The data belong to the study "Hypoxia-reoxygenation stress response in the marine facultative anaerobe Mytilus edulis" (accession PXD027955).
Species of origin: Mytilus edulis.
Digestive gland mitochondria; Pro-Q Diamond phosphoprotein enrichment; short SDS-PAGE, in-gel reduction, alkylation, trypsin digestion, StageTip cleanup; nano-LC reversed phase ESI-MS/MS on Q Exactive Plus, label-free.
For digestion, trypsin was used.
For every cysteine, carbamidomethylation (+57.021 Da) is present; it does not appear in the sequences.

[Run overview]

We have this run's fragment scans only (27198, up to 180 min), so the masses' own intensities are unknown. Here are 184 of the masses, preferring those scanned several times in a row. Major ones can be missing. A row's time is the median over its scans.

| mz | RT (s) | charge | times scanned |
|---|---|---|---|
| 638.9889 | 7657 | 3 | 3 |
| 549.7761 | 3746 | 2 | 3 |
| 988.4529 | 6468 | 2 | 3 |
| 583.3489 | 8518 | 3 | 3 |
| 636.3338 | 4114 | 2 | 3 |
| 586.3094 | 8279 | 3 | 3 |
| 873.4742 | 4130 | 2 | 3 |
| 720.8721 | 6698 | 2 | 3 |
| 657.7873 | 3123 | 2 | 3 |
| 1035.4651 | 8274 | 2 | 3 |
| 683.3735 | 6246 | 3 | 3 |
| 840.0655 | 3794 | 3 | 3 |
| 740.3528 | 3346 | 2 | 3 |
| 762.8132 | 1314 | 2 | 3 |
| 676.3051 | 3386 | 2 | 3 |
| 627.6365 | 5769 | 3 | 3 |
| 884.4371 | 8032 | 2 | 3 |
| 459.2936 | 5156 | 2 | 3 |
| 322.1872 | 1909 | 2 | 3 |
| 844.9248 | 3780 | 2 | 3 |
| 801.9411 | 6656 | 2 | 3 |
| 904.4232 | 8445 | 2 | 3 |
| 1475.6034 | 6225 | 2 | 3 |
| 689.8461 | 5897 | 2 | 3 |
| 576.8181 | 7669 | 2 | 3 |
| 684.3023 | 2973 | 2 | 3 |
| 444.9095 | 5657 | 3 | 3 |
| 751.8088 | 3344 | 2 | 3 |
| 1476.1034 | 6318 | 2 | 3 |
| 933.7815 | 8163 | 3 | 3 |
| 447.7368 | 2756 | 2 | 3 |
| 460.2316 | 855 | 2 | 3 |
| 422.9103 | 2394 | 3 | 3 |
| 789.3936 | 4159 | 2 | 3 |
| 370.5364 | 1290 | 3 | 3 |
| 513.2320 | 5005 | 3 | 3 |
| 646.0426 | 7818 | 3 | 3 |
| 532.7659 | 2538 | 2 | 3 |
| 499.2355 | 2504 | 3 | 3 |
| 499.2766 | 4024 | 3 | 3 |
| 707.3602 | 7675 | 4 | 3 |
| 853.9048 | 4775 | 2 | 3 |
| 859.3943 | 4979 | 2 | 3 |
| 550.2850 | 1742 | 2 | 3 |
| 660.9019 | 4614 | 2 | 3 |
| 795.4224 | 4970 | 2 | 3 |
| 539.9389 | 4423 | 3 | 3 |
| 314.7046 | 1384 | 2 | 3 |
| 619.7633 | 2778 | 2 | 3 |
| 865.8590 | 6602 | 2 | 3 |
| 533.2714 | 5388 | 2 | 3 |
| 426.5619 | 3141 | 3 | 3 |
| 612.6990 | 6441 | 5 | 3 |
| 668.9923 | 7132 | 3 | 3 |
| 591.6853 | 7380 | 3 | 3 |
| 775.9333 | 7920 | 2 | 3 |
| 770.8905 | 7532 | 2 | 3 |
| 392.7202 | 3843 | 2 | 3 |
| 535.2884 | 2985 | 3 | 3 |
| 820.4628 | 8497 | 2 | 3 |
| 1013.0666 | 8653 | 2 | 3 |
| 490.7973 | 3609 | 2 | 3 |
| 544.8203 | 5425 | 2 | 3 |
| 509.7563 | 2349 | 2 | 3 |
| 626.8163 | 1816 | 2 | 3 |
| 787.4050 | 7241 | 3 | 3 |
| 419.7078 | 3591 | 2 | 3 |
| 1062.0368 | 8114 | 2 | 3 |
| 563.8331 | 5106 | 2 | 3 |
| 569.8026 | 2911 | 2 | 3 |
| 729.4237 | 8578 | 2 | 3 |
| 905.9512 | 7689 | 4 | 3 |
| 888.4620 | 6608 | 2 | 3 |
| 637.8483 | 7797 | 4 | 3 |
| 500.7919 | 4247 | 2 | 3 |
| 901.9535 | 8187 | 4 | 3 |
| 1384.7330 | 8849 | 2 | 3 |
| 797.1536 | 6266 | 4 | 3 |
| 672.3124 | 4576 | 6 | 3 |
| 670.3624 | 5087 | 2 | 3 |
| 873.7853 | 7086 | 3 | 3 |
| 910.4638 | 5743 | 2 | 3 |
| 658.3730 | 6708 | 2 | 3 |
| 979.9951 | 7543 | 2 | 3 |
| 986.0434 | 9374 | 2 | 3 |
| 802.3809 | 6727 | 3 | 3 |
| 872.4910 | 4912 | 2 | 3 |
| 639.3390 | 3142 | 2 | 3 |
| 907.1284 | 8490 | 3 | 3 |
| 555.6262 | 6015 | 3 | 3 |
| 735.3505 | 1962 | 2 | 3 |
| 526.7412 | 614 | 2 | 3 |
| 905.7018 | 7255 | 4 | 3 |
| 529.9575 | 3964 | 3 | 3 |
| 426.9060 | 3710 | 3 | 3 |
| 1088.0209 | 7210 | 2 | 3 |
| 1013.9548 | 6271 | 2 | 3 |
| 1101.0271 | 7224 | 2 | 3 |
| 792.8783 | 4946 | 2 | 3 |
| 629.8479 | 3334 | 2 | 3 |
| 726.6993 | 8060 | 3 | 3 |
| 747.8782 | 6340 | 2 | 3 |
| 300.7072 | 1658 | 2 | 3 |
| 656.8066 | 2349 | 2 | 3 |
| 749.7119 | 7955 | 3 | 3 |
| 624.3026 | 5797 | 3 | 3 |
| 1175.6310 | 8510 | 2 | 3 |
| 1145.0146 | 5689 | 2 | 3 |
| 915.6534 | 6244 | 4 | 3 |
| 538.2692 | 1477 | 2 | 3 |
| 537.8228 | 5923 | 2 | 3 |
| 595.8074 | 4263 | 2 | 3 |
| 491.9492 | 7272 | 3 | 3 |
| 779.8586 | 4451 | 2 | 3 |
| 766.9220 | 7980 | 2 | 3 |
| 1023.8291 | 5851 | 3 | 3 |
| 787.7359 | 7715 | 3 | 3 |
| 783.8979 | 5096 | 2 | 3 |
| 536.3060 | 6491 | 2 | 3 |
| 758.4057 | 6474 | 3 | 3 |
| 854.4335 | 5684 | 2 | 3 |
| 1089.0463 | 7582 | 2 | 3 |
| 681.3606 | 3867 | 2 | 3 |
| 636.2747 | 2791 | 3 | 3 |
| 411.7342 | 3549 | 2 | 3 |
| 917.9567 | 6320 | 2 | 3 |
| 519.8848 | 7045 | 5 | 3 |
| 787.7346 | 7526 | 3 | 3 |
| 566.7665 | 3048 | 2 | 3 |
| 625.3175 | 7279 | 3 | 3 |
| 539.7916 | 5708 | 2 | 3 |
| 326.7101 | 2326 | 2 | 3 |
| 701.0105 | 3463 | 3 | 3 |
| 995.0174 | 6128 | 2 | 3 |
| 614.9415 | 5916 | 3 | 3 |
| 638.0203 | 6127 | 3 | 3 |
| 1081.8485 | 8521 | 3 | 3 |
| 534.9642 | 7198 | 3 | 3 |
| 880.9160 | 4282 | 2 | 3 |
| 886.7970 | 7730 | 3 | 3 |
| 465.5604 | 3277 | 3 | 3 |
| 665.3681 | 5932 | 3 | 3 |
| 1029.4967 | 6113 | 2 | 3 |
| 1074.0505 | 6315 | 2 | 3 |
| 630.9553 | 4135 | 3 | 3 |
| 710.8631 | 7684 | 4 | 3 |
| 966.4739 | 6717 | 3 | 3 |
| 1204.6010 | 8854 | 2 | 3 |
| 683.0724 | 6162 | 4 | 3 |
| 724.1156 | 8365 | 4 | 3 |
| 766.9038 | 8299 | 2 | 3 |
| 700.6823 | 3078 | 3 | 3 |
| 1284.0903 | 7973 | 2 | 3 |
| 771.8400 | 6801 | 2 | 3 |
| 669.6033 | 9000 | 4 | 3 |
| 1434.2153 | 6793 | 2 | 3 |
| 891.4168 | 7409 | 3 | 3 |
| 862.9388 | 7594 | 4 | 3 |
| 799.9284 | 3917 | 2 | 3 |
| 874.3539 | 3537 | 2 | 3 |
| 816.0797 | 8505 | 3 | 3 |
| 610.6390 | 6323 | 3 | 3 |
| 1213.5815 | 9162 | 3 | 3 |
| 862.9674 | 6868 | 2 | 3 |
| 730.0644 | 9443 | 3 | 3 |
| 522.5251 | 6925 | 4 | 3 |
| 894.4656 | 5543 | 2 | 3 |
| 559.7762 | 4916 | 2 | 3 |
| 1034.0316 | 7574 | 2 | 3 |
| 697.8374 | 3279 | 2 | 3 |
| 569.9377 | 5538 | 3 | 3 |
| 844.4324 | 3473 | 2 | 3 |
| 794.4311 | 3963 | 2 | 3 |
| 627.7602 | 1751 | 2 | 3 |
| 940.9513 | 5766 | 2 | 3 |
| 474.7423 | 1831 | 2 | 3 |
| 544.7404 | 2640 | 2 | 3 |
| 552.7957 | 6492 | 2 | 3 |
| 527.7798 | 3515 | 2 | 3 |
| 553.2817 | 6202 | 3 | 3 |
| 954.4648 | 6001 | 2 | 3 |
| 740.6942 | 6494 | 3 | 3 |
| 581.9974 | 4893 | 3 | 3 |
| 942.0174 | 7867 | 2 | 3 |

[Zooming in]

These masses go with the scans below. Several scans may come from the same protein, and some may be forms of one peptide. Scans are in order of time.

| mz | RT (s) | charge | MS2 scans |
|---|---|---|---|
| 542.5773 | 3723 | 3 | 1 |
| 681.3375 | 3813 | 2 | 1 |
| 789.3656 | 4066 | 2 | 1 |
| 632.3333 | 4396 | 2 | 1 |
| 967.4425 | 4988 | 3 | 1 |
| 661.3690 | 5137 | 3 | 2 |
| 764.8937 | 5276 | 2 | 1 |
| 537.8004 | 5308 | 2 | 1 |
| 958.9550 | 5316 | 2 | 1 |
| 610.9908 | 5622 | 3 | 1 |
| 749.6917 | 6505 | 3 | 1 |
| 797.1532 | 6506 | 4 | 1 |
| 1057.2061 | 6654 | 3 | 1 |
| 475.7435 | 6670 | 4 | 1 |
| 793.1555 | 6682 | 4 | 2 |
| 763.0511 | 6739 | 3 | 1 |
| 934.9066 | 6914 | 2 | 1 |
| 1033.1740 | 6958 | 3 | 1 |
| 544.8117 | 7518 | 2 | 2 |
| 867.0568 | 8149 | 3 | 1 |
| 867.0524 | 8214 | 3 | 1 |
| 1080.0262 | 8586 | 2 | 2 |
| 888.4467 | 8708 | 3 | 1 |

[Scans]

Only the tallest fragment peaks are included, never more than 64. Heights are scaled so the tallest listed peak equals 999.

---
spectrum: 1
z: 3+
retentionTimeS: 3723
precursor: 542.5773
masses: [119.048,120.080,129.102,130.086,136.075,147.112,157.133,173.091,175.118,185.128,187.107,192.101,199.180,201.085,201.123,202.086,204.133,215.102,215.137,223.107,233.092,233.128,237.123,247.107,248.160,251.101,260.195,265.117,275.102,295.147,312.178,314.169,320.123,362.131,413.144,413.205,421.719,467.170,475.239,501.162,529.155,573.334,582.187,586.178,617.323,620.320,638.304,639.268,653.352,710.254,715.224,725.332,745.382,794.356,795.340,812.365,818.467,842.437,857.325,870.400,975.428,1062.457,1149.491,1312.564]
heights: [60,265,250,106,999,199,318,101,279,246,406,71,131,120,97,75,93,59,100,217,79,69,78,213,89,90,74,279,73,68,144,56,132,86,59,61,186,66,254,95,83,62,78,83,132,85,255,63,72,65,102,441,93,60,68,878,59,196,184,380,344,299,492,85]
Proposed peptide: no peptide assigned

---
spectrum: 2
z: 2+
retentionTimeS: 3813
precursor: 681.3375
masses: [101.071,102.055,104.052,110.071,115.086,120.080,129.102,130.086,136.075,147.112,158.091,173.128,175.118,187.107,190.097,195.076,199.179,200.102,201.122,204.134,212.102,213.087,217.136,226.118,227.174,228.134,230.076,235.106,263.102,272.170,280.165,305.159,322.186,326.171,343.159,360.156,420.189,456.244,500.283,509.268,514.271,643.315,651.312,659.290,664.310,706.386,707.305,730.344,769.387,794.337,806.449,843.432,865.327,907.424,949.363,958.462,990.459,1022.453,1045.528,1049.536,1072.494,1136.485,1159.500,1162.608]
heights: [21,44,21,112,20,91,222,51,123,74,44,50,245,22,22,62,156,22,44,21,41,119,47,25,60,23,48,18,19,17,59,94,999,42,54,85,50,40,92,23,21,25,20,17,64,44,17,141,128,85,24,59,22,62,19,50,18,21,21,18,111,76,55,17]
Proposed peptide: unknown

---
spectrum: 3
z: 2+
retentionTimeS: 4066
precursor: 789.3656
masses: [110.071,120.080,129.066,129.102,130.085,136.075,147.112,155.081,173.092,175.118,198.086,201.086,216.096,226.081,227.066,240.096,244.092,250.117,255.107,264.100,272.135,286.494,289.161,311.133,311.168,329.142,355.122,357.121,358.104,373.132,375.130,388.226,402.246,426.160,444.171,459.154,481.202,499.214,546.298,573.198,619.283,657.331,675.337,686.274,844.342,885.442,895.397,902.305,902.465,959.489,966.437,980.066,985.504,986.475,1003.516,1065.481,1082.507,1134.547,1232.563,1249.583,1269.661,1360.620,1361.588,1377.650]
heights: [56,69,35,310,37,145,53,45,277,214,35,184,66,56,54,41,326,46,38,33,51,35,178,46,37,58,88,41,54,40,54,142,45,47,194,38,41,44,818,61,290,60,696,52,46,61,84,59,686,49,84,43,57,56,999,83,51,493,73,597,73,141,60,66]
Proposed peptide: AEQDMTNLEGTVNR (confident, 99%)
Fragment ions: y1 = 175.118, y2 = 289.161, y3 = 388.226, y5 = 546.298, y6 = 675.337, y8 = 902.465, y9 = 1003.516, y10 = 1134.547, y11 = 1249.583, y12 = 1377.650, b2 = 201.086, b3 = 329.142, b4 = 444.171, y2-NH3 = 272.135, y6-H2O = 657.331, y8-NH3 = 885.442, y9-H2O = 985.504, y9-NH3 = 986.475, y11-NH3 = 1232.563, y12-NH3 = 1360.620, b3-H2O = 311.133, b4-H2O = 426.160, a2 = 173.092, internal TN-H2O = 198.086, internal TN = 216.096, internal QD = 244.092, internal EQD-H2O = 355.122, internal EQD = 373.132, internal QDM = 375.130

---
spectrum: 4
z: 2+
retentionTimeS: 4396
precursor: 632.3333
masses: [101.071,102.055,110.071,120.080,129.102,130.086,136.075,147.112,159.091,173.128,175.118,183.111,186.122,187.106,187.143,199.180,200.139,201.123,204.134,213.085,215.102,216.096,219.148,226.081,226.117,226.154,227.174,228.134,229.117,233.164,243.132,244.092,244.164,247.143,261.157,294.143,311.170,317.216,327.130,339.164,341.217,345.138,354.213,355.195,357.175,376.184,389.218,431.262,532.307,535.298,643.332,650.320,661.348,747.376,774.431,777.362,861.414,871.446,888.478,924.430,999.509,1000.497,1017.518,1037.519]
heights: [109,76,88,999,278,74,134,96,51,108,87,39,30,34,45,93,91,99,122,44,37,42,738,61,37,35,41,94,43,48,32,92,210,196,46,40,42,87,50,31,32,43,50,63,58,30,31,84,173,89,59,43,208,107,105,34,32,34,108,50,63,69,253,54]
Proposed peptide: FVENIETNLGK (confident, 99%)
Fragment ions: y1 = 147.112, y2 = 204.134, y3 = 317.216, y4 = 431.262, y5 = 532.307, y6 = 661.348, y7 = 774.431, y8 = 888.478, y9 = 1017.518, b2 = 247.143, b3 = 376.184, y1-H2O = 129.102, y1-NH3 = 130.086, y2-H2O = 186.122, y2-NH3 = 187.106, y6-H2O = 643.332, y8-NH3 = 871.446, y9-H2O = 999.509, y9-NH3 = 1000.497, a2 = 219.148, internal NI-CO = 200.139, internal VE-CO = 201.123, internal TN = 216.096, internal EN-H2O = 226.081, internal NI = 228.134, internal VE = 229.117, internal IE = 243.132, internal EN = 244.092, internal ETN-H2O = 327.130, internal ENI-H2O = 339.164, internal ETN = 345.138, internal ENI = 357.175, E immonium = 102.055, F immonium = 120.080

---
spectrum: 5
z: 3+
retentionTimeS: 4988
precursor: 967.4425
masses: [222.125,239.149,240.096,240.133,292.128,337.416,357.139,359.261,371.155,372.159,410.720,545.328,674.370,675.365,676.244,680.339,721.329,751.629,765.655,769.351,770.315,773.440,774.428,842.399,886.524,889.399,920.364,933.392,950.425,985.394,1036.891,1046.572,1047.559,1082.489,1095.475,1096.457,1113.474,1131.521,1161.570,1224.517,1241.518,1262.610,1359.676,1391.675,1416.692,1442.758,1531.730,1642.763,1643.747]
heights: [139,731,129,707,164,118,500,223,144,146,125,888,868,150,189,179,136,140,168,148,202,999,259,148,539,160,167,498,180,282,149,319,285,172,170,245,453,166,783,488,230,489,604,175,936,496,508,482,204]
Proposed peptide: QKPGSDSSYYQQDGPTDCIVEGEVLK (confident, 99%)
Fragment ions: y3 = 359.261, y5 = 545.328, y6 = 674.370, y7 = 773.440, y8 = 886.524, y9 = 1046.572, y10 = 1161.570, y11 = 1262.610, y12 = 1359.676, y12^2 = 680.339, y13 = 1416.692, y14 = 1531.730, b9 = 950.425, b10 = 1113.474, y15-NH3 = 1642.763, b2-H2O = 239.149, b2-NH3 = 240.133, b8-H2O = 769.351, b9-NH3 = 933.392, b10-H2O = 1095.475, b10-NH3 = 1096.457, b11-NH3 = 1224.517, internal YQ = 292.128, internal PGSD = 357.139, internal DGPT = 371.155

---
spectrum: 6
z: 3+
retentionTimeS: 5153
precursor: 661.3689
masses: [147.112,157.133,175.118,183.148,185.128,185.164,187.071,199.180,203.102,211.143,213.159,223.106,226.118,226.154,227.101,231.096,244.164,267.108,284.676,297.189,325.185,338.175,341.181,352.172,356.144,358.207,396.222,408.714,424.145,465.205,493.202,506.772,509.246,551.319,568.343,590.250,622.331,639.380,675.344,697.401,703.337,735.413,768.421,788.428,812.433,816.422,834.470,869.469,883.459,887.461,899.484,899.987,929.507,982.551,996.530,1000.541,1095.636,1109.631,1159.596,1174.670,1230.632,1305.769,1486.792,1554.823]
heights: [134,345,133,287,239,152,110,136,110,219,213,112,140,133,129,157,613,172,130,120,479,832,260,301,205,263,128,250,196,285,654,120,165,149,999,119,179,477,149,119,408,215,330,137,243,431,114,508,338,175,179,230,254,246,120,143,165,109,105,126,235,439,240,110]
Proposed peptide: IAPEEHPILLTEAPLNPK (confident, 99%)
Fragment ions: y1 = 147.112, y2 = 244.164, y3 = 358.207, y5 = 568.343, y5^2 = 284.676, y6 = 639.380, y7 = 768.421, y8 = 869.469, y9 = 982.551, y10 = 1095.636, y12 = 1305.769, y16^2 = 899.484, b2 = 185.128, b8 = 887.461, b9 = 1000.541, y2-H2O = 226.154, y3-NH3 = 341.181, y5-NH3 = 551.319, a2 = 157.133, internal PLN = 325.185, internal PEE = 356.144, internal APLN = 396.222, internal PEEH = 493.202, internal PEEHP = 590.250, internal PEEHPI = 703.337, y16^2 iso1 = 899.987
Looks chimeric with: VNPGAVEAIAVHPTNPDKVLIGYNR [z=4] - y1 = 175.118, y4 = 509.246, y5 = 622.331, y6 = 735.413, y13 = 1486.792

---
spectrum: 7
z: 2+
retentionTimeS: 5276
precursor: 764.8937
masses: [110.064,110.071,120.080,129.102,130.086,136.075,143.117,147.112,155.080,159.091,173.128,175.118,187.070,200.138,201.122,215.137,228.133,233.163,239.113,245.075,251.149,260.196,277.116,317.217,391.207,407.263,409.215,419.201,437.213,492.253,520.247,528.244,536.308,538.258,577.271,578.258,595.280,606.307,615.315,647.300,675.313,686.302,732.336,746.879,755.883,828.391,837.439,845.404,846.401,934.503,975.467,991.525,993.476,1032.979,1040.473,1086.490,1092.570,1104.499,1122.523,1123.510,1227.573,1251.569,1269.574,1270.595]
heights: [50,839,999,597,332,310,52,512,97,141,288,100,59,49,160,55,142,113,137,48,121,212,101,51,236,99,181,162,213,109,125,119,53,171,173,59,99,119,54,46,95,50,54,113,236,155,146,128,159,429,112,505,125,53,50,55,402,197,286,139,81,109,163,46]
Proposed peptide: EGLHTGPPGFEFIK (confident, 99%)
Fragment ions: y1 = 147.112, y2 = 260.196, y3 = 407.263, y4 = 536.308, y7 = 837.439, y8 = 934.503, y9 = 991.525, y10 = 1092.570, y11^2 = 615.315, b2 = 187.070, b4 = 437.213, b5 = 538.258, b6 = 595.280, b9 = 846.401, b10 = 993.476, b11 = 1122.523, b12 = 1269.574, y1-H2O = 129.102, y1-NH3 = 130.086, y11-H2O^2 = 606.307, b4-H2O = 419.201, b5-H2O = 520.247, b6-H2O = 577.271, b9-H2O = 828.391, b10-H2O = 975.467, b11-H2O = 1104.499, b12-H2O = 1251.569, a4 = 409.215, precursor-H2O^2 = 755.883, internal GP = 155.080, internal HT = 239.113, internal LH = 251.149, internal FE = 277.116, internal PPGFE = 528.244, internal PGFEF = 578.258, internal PPGFEF = 675.313, H immonium = 110.071, F immonium = 120.080

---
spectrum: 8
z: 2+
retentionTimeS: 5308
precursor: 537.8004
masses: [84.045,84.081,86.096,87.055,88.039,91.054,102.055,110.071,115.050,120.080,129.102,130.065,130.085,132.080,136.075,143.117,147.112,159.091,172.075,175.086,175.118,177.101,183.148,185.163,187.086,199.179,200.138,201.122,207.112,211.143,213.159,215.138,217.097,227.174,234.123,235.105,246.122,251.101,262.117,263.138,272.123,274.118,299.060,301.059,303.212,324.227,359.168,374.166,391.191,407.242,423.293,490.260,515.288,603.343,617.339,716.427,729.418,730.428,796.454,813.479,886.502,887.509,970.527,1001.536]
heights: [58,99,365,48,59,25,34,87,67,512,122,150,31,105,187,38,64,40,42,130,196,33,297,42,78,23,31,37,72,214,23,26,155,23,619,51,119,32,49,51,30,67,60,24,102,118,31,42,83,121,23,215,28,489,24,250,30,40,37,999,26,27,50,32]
Proposed peptide: NFPLLVSER (confident, 99%)
Fragment ions: y1 = 175.118, y3 = 391.191, y4 = 490.260, y5 = 603.343, y6 = 716.427, y7 = 813.479, y7^2 = 407.242, b2 = 262.117, b3 = 359.168, y3-NH3 = 374.166, y7-NH3 = 796.454, a1 = 87.055, a2 = 234.123, internal PL-CO = 183.148, internal LV-CO = 185.163, internal LL-CO = 199.179, internal PL = 211.143, internal LV = 213.159, internal LL = 227.174, internal PLL = 324.227, internal PLLV = 423.293, E-H2O immonium = 84.045, L/I immonium = 86.096, E immonium = 102.055, F immonium = 120.080

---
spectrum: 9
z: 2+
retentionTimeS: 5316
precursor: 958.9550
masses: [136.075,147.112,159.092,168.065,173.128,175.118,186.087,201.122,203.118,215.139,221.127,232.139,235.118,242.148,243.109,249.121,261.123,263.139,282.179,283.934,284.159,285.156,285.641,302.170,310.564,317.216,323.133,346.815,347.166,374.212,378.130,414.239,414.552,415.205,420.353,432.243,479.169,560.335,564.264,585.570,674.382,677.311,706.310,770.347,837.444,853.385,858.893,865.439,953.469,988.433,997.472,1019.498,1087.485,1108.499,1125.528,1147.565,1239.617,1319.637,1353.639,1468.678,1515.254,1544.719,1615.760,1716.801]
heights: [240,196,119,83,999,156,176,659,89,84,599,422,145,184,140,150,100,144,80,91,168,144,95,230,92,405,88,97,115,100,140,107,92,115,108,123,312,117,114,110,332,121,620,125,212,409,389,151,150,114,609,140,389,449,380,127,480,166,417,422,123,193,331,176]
Proposed peptide: SITFDDLQCYNKDGIK (confident, 99%)
Fragment ions: y1 = 147.112, y3 = 317.216, y4 = 432.243, y5 = 560.335, y6 = 674.382, y7 = 837.444, y8 = 997.472, y9 = 1125.528, y11 = 1353.639, y12 = 1468.678, y14^2 = 858.893, b2 = 201.122, b3 = 302.170, b5 = 564.264, y9-NH3 = 1108.499, b3-H2O = 284.159, a2 = 173.128, internal IT = 215.139, internal TF-CO = 221.127, internal LQ = 242.148, internal TF = 249.121, internal FDD = 378.130, Y immonium = 136.075

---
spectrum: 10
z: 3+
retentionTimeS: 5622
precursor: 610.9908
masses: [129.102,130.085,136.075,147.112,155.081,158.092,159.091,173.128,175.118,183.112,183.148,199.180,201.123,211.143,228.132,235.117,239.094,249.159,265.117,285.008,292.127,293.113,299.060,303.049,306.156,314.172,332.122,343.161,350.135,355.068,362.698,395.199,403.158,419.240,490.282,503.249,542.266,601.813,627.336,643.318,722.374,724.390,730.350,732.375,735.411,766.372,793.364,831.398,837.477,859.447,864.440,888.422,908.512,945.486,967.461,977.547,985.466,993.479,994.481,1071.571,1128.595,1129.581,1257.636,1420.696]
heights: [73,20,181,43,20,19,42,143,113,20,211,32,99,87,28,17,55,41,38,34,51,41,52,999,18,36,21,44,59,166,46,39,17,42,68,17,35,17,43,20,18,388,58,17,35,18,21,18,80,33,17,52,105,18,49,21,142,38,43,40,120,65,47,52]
Proposed peptide: TVPIYEGYALPHAIMR (confident, 99%)
Fragment ions: y1 = 175.118, y2 = 306.156, y3 = 419.240, y4 = 490.282, y5 = 627.336, y5^2 = 314.172, y6 = 724.390, y6^2 = 362.698, y7 = 837.477, y8 = 908.512, y9 = 1071.571, y10 = 1128.595, y11 = 1257.636, y12 = 1420.696, b2 = 201.123, b9 = 994.481, y1-NH3 = 158.092, b2-H2O = 183.112, a2 = 173.128, internal GYA = 292.127, internal YEG-H2O = 332.122, internal YEG = 350.135, internal PIYE = 503.249, Y immonium = 136.075

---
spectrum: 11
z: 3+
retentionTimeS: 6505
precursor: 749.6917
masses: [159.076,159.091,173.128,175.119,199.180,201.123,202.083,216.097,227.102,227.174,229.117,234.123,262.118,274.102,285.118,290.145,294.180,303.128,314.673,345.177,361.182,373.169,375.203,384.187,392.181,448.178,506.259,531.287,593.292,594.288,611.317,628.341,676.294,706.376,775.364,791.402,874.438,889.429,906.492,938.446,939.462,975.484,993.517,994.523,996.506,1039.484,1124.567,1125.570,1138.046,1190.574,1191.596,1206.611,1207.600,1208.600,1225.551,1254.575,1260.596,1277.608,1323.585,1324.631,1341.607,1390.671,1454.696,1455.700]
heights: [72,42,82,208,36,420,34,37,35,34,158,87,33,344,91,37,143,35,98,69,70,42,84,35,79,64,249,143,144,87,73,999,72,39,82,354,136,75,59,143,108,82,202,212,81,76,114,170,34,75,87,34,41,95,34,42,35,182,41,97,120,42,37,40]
Proposed peptide: DLYSNTVLSGGTTM[+15.9949]YPGIADR (confident, 99%)
Fragment ions: y1 = 175.119, y2 = 290.145, y3 = 361.182, y5 = 531.287, y6 = 628.341, y6^2 = 314.673, y7 = 791.402, y8 = 938.446, y9 = 1039.484, y12 = 1254.575, y13 = 1341.607, y14 = 1454.696, b2 = 229.117, b3 = 392.181, y6-NH3 = 611.317, y8-CH4SO = 874.438, y13-CH4SO = 1277.608, y13-H2O = 1323.585, b6-H2O = 676.294, b7-H2O = 775.364, b8-NH3 = 889.429, b9-H2O = 975.484, b12-H2O = 1190.574, a2 = 201.123, internal GT = 159.076, internal SN = 202.083, internal NT = 216.097, internal SNT-H2O = 285.118, internal SNT = 303.128, y14 iso1 = 1455.700

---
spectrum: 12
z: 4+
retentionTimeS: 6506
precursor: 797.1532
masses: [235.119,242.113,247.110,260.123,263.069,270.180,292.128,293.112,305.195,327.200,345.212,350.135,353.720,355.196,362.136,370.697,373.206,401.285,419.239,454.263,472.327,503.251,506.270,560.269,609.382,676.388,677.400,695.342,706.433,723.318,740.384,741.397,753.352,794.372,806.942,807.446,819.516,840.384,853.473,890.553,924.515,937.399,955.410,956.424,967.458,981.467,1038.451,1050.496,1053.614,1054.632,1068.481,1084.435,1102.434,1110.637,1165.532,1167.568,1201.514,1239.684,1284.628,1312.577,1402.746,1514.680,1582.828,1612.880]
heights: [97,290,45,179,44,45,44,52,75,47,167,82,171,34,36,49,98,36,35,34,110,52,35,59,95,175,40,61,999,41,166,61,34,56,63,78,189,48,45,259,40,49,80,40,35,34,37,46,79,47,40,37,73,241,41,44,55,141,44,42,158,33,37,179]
Proposed peptide: TTGIVM[+15.9949]DSGDGVSHTVPIYEGYALPHAILR (tentative, 40%); else something else (tentative, 60%)
Fragment ions: y3 = 401.285, y4 = 472.327, y5 = 609.382, y5^2 = 305.195, y6 = 706.433, y6^2 = 353.720, y7 = 819.516, y8 = 890.553, y9 = 1053.614, y10 = 1110.637, y11 = 1239.684, y12 = 1402.746, y14 = 1612.880, y14^2 = 806.942, b3 = 260.123, b4 = 373.206, b3-H2O = 242.113, b4-H2O = 355.196, b5-H2O = 454.263, a4 = 345.212, internal PH = 235.119, internal VM[+15.9949] = 247.110, internal M[+15.9949]D = 263.069, internal GIV = 270.180, internal GYA = 292.128, internal YE = 293.112, internal YEG = 350.135, internal VM[+15.9949]D = 362.136, internal ALPH = 419.239, internal PIYE = 503.251, internal PIYEG = 560.269, y14^2 iso1 = 807.446

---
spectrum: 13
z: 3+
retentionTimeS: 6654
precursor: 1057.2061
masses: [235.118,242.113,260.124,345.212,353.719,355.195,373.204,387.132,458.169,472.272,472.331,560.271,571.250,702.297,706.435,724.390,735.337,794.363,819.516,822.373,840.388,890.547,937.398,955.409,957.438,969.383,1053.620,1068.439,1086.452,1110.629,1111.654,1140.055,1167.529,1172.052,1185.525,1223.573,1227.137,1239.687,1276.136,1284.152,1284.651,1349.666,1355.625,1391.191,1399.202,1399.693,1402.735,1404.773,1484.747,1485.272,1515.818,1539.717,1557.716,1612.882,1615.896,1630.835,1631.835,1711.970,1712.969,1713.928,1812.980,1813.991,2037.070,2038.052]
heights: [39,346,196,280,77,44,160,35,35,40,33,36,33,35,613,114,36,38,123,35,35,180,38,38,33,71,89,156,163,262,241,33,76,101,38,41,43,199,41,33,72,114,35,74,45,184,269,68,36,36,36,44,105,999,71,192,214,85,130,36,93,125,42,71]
Proposed peptide: TTGIVMDSGDGVSHTVPIYEGYALPHAILR (confident, 99%)
Fragment ions: y4 = 472.331, y6 = 706.435, y6^2 = 353.719, y7 = 819.516, y8 = 890.547, y9 = 1053.620, y10 = 1110.629, y11 = 1239.687, y12 = 1402.735, y13 = 1515.818, y14 = 1612.882, y15 = 1711.970, y16 = 1812.980, y18 = 2037.070, y24^2 = 1284.152, y26^2 = 1399.202, b3 = 260.124, b4 = 373.204, b5 = 472.272, b16 = 1557.716, b26^2 = 1349.666, y6-NH3^2 = 345.212, b3-H2O = 242.113, b4-H2O = 355.195, b16-H2O = 1539.717, b24-H2O^2 = 1223.573, internal PH = 235.118, internal PIYEG = 560.271, y24^2 iso1 = 1284.651, y15 iso1 = 1712.969, y16 iso1 = 1813.991

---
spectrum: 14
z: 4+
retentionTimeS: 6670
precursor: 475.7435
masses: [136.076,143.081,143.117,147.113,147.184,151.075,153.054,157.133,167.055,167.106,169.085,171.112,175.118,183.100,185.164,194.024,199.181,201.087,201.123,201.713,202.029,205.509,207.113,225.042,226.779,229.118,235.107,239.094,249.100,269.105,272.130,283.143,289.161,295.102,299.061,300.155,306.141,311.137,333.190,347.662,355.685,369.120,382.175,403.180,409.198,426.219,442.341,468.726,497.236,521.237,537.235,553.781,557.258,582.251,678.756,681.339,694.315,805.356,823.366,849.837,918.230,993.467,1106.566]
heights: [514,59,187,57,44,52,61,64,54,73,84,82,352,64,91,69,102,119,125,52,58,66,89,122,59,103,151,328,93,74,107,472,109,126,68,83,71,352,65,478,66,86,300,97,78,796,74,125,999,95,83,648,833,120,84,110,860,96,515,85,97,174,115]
Proposed peptide: FYAAEVILGLEHMHNR (confident, 99%)
Fragment ions: y1 = 175.118, y2 = 289.161, y3 = 426.219, y4 = 557.258, y5 = 694.315, y5^2 = 347.662, y6 = 823.366, y7^2 = 468.726, y8 = 993.467, y8^2 = 497.236, y9^2 = 553.781, b2 = 311.137, b3 = 382.175, b5 = 582.251, y2-NH3 = 272.130, y3-NH3 = 409.198, y6-H2O = 805.356, y6-H2O^2 = 403.180, a2 = 283.143, internal AA = 143.081, internal LG-CO = 143.117, internal LG = 171.112, internal AE = 201.087, internal EV-CO = 201.123, internal YA-CO = 207.113, internal EV = 229.118, internal YA = 235.107, internal HM = 269.105, internal AEV = 300.155, internal YAA = 306.141, Y immonium = 136.076

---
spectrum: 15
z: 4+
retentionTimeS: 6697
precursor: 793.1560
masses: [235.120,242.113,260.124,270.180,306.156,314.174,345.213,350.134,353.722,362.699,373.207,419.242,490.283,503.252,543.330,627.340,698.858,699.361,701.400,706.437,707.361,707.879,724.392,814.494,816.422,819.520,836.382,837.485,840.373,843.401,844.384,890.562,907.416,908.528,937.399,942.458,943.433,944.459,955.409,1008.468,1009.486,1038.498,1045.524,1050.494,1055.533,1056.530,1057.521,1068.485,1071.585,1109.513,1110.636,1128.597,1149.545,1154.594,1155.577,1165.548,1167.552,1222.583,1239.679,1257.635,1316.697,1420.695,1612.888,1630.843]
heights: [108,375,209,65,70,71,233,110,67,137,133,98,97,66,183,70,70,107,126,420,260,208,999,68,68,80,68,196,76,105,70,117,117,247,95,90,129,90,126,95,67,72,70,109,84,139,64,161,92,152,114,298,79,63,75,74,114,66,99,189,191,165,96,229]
Compared with scan 10, the neutral mass is about 1338.64 Da heavier. Recurring here: that scan's y6, y6^2, y7, y8, y9, y10, y11 and y12.
Proposed peptide: TTGIVLDSGDGVSHTVPIYEGYALPHAIMR (fairly confident, 90%)
Fragment ions: y2 = 306.156, y3 = 419.242, y4 = 490.283, y5 = 627.340, y5^2 = 314.174, y6 = 724.392, y6^2 = 362.699, y7 = 837.485, y8 = 908.528, y9 = 1071.585, y10 = 1128.597, y11 = 1257.635, y12 = 1420.695, y14 = 1630.843, b3 = 260.124, b4 = 373.207, y6-NH3 = 707.361, y21-H2O^2 = 1154.594, b3-H2O = 242.113, a4 = 345.213, internal PH = 235.120, internal GIV = 270.180, internal YEG = 350.134, internal PIYE = 503.252

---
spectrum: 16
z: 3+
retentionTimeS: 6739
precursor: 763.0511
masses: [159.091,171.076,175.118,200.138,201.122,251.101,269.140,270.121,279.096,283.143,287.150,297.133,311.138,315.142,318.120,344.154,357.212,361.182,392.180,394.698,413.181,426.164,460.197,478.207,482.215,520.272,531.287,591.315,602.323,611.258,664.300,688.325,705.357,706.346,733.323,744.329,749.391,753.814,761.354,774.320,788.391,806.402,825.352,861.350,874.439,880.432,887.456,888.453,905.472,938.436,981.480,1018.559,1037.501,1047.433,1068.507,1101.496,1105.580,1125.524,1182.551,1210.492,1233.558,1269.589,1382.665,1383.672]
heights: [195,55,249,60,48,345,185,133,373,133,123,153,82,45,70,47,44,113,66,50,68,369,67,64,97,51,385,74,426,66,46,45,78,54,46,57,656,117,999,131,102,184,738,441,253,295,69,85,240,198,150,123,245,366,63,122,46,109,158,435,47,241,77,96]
Proposed peptide: KDLYANTVLSGGSTMFAGIADR (confident, 99%)
Fragment ions: y1 = 175.118, y3 = 361.182, y5 = 531.287, y6 = 602.323, y7 = 749.391, y8 = 880.432, y9 = 981.480, y10 = 1068.507, y11 = 1125.524, y12 = 1182.551, y13 = 1269.589, y14 = 1382.665, b3 = 357.212, b4 = 520.272, b5 = 591.315, b6 = 705.357, b7 = 806.402, b8 = 905.472, b9 = 1018.559, b10 = 1105.580, y3-NH3 = 344.154, b5-H2O^2 = 287.150, b6-NH3 = 688.325, b7-H2O = 788.391, b7-H2O^2 = 394.698, b8-H2O = 887.456, b8-NH3 = 888.453, b15-NH3^2 = 761.354, internal TV = 201.122, internal DLY = 392.180, y14 iso1 = 1383.672
Looks chimeric with: QWYWSYEFCR [z=2] - b2 = 315.142, b3 = 478.207, y3 = 482.215, y4 = 611.258, y5 = 774.320, y6 = 861.350, y7 = 1047.433, y8 = 1210.492

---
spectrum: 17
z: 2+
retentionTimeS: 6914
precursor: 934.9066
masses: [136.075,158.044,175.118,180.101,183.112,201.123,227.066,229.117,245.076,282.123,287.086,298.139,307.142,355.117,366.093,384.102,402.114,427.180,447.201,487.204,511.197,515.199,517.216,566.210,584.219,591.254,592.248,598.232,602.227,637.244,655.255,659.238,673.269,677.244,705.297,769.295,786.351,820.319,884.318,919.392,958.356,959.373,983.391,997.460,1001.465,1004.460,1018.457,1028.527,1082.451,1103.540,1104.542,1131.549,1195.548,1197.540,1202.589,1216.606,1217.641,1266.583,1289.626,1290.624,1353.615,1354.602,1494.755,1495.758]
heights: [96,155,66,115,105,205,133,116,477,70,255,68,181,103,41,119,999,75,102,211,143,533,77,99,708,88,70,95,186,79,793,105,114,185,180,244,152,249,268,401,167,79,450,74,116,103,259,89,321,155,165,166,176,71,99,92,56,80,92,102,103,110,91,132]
Proposed peptide: SDDDVAALVVDNGSGM[+15.9949]CK (confident, 99%)
Fragment ions: y2 = 307.142, y4 = 511.197, y5 = 598.232, y6 = 655.255, y7 = 769.295, y8 = 884.318, y9 = 983.391, y10 = 1082.451, y11 = 1195.548, y12 = 1266.583, y4-CH4SO = 447.201, y6-CH4SO = 591.254, y6-H2O = 637.244, y7-CH4SO = 705.297, y8-CH4SO = 820.319, y9-CH4SO = 919.392, y10-CH4SO = 1018.457, y11-CH4SO = 1131.549, y12-CH4SO = 1202.589, b12-NH3 = 1197.540

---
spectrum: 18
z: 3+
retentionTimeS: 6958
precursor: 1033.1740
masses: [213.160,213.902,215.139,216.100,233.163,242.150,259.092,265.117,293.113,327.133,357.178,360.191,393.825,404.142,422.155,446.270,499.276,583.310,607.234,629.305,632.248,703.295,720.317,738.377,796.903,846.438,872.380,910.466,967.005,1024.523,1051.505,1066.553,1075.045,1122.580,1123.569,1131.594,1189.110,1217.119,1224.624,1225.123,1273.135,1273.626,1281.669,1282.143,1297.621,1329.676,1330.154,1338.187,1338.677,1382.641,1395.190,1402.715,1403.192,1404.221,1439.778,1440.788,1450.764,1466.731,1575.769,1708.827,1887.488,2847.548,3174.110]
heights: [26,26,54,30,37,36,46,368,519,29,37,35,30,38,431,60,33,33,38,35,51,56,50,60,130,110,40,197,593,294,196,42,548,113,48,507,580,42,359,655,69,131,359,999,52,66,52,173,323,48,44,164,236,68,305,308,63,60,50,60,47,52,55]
Proposed peptide: YEELNADITDLQVSNIARPSEYESAIR as its M+1 isotope (leaning, 65%); else YEELN[+0.9840]ADITDLQVSNIARPSEYESAIR (doubtful, 35%)
The extra dalton could be deamidation or an isotope peak.
Fragment ions, assuming the first: y4 = 446.270, y6 = 738.377, y9 = 1051.505, y14^2 = 796.903, y15^2 = 846.438, y16^2 = 910.466, y17^2 = 967.005, y18^2 = 1024.523, y19^2 = 1075.045, y20^2 = 1131.594, y21^2 = 1189.110, y22^2 = 1224.624, y24^2 = 1338.187, y25^2 = 1402.715, b2 = 293.113, b3 = 422.155, b6 = 720.317, y14-NH3 = 1575.769, y20-H2O^2 = 1122.580, y23-NH3^2 = 1273.135, y24-NH3^2 = 1329.676, b3-H2O = 404.142, b5-NH3 = 632.248, b6-NH3 = 703.295, a2 = 265.117, internal IT = 215.139, internal LQ = 242.150, internal EE = 259.092, internal ELN = 357.178, y22^2 iso1 = 1225.123, y24^2 iso1 = 1338.677

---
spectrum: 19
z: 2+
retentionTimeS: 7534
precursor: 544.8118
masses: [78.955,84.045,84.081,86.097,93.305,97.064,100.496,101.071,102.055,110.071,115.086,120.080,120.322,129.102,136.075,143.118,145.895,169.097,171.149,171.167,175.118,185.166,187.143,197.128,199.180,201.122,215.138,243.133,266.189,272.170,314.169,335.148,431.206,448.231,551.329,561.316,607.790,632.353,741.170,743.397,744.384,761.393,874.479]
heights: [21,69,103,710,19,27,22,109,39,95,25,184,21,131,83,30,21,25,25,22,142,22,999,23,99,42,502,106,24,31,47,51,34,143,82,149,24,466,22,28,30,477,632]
Proposed peptide: TLLEALLCR (confident, 99%)
Fragment ions: y1 = 175.118, y2 = 335.148, y3 = 448.231, y4 = 561.316, y5 = 632.353, y6 = 761.393, y7 = 874.479, b2 = 215.138, y3-NH3 = 431.206, b2-H2O = 197.128, a2 = 187.143, internal LE = 243.133, internal LEA = 314.169, E-H2O immonium = 84.045, L/I immonium = 86.097, E immonium = 102.055

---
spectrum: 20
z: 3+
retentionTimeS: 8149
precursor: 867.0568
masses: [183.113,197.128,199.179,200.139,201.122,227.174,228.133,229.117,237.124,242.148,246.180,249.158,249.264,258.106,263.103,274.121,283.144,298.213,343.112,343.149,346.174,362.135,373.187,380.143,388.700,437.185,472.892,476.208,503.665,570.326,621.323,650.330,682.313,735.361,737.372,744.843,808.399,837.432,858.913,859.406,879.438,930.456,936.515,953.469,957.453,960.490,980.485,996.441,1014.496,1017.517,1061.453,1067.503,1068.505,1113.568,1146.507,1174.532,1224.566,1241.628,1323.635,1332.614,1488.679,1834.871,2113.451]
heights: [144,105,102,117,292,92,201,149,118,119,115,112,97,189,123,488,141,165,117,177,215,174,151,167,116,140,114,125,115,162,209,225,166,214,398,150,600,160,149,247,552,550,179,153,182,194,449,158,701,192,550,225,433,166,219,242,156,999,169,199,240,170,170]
Proposed peptide: LCYMALDFEQEMSTAASSSSLEK as its M+1 isotope (fairly confident, 90%)
Fragment ions: y6 = 650.330, y7 = 737.372, y8 = 808.399, y9 = 879.438, y10 = 980.485, y11 = 1067.503, b2 = 274.121, b3 = 437.185, b8-H2O = 996.441, y11 iso1 = 1068.505

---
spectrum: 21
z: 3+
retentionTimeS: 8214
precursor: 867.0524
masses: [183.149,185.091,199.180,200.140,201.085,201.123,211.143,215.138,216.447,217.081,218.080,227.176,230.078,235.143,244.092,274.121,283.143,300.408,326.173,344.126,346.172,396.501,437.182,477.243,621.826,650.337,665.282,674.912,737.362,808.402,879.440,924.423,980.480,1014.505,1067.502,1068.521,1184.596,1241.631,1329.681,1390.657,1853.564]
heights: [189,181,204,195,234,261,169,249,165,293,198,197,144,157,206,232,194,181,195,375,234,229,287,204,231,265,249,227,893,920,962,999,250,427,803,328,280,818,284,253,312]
Proposed peptide: LCYMALDFEQEMSTAASSSSLEK as its M+1 isotope (fairly confident, 90%)
Fragment ions: y6 = 650.337, y7 = 737.362, y8 = 808.402, y9 = 879.440, y10 = 980.480, y11 = 1067.502, b2 = 274.121, b3 = 437.182

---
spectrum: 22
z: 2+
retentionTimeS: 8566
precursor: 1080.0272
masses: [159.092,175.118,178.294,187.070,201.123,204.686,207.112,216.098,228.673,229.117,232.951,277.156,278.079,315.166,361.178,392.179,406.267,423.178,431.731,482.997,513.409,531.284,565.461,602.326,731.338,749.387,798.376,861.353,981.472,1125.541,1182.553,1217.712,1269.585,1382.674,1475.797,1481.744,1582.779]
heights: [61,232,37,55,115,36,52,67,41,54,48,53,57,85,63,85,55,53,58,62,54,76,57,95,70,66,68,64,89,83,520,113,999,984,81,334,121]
Against scan 16, the neutral mass is about 128.09 Da lighter. Recurring here: scan 16's y5, y6, y7, y9, y11, y12, y13 and y14. Moved by the same mass: scan 16's b3 to 229.117 (b2 here), b4 to 392.179 (b3 here).
Proposed peptide: DLYANTVLSGGSTMFAGIADR (confident, 99%)
Fragment ions: y1 = 175.118, y3 = 361.178, y5 = 531.284, y6 = 602.326, y7 = 749.387, y9 = 981.472, y11 = 1125.541, y12 = 1182.553, y13 = 1269.585, y14 = 1382.674, y15 = 1481.744, y16 = 1582.779, b2 = 229.117, b3 = 392.179, a2 = 201.123, internal AD = 187.070, internal NT = 216.098, internal LY = 277.156, internal NTV = 315.166

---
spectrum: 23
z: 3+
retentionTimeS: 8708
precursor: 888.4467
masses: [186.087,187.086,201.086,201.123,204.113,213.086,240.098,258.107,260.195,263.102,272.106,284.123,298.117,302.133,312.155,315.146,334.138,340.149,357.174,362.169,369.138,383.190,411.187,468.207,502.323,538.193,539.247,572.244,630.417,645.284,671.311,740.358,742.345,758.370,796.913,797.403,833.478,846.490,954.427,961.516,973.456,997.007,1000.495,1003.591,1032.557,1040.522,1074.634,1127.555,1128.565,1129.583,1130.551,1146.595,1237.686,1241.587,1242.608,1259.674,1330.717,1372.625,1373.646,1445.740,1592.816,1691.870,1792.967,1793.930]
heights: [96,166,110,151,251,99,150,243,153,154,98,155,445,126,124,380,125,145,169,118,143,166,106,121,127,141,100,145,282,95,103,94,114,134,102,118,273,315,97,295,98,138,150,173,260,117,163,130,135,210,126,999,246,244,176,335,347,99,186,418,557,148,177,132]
Proposed peptide: WQQEVAETVFDAINADTDKLELK (confident, 99%)
Fragment ions: y2 = 260.195, y4 = 502.323, y5 = 630.417, y7 = 846.490, y8 = 961.516, y9 = 1032.557, y10 = 1146.595, y11 = 1259.674, y12 = 1330.717, y13 = 1445.740, y14 = 1592.816, y14^2 = 796.913, y15 = 1691.870, y18^2 = 997.007, b2 = 315.146, b4 = 572.244, b5 = 671.311, b6 = 742.345, y10-NH3 = 1129.583, b2-NH3 = 298.117, b8-H2O = 954.427, internal NA = 186.087, internal AE = 201.086, internal TV = 201.123, internal QE-H2O = 240.098, internal QE = 258.107, internal FD = 263.102, internal AET-H2O = 284.123, internal AET = 302.133, internal FDA = 334.138, internal QEV = 357.174, internal VFD = 362.169

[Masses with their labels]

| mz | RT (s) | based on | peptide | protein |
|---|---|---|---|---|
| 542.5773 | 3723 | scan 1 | not assigned | - |
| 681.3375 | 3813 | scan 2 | not assigned | - |
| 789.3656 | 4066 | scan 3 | AEQDMTNLEGTVNR | Leucine-rich repeat flightless-interacting protein 2 (A0A8S3U5X9) |
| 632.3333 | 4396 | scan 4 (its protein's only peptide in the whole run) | FVENIETNLGK | Uncharacterized protein (A0A8S3UA66) (rests on one peptide) |
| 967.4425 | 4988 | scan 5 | QKPGSDSSYYQQDGPTDCIVEGEVLK | G protein-coupled receptor kinase (A0A8S3R882) |
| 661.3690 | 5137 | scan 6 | IAPEEHPILLTEAPLNPK | a variant or close relative of ACTB_G1 (A0A8S3QAG3) |
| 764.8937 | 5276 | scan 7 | EGLHTGPPGFEFIK | Band 7 domain-containing protein (A0A8S3PZF0) |
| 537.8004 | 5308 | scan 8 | NFPLLVSER | G protein-coupled receptor kinase (A0A8S3R882) |
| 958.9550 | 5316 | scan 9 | SITFDDLQCYNKDGIK | a variant or close relative of Band 7 domain-containing protein (A0A8S3PZF0) |
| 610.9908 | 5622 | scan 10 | TVPIYEGYALPHAIMR | ACTB_G1 (A0A8S3QAG3) |
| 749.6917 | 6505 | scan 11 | DLYSNTVLSGGTTM[+15.9949]YPGIADR | a variant or close relative of ACTB_G1 (A0A8S3QAG3) |
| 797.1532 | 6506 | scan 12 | TTGIVM[+15.9949]DSGDGVSHTVPIYEGYALPHAILR (only a guess) | a variant or close relative of ACTB_G1 (A0A8S3QAG3), if the peptide is right |
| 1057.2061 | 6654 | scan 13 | TTGIVMDSGDGVSHTVPIYEGYALPHAILR | a variant or close relative of ACTB_G1 (A0A8S3QAG3) |
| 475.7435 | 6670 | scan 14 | FYAAEVILGLEHMHNR | G protein-coupled receptor kinase (A0A8S3R882) |
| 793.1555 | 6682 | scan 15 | TTGIVLDSGDGVSHTVPIYEGYALPHAIMR | a variant or close relative of ACTB_G1 (A0A8S3QAG3) |
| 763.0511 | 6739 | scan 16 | KDLYANTVLSGGSTMFAGIADR | a variant or close relative of ACTB_G1 (A0A8S3QAG3) |
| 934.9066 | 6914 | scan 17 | SDDDVAALVVDNGSGM[+15.9949]CK | a variant or close relative of ACTB_G1 (A0A8S3QAG3) |
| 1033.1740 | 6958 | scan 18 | YEELNADITDLQVSNIARPSEYESAIR as its M+1 isotope (uncertain) | Band 7 domain-containing protein (A0A8S3PZF0) |
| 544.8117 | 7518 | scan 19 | TLLEALLCR | G protein-coupled receptor kinase (A0A8S3R882) |
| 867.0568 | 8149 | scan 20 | LCYMALDFEQEMSTAASSSSLEK as its M+1 isotope | a variant or close relative of ACTB_G1 (A0A8S3QAG3) |
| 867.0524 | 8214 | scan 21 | LCYMALDFEQEMSTAASSSSLEK as its M+1 isotope | a variant or close relative of ACTB_G1 (A0A8S3QAG3) |
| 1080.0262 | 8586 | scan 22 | DLYANTVLSGGSTMFAGIADR | a variant or close relative of ACTB_G1 (A0A8S3QAG3) |
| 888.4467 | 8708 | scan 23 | WQQEVAETVFDAINADTDKLELK | G protein-coupled receptor kinase (A0A8S3R882) |

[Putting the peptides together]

- Scans 5, 8, 14, 19 and 23: 5 peptides of G protein-coupled receptor kinase (MEDL_19273, A0A8S3R882). These scans cover residues 23-38, 150-158, 235-266 and 269-294 of its 430 residues.
- Scans 6, 10, 11, 13, 15, 16, 17, 20, 21 and 22: 9 peptides of ACTB_G1 (MEDL_9034, A0A8S3QAG3) or of its close relatives. Scan 12 may belong here too.
- Scans 7, 9 and 18: 3 peptides of Band 7 domain-containing protein (MEDL_3242, A0A8S3PZF0) or of its close relatives.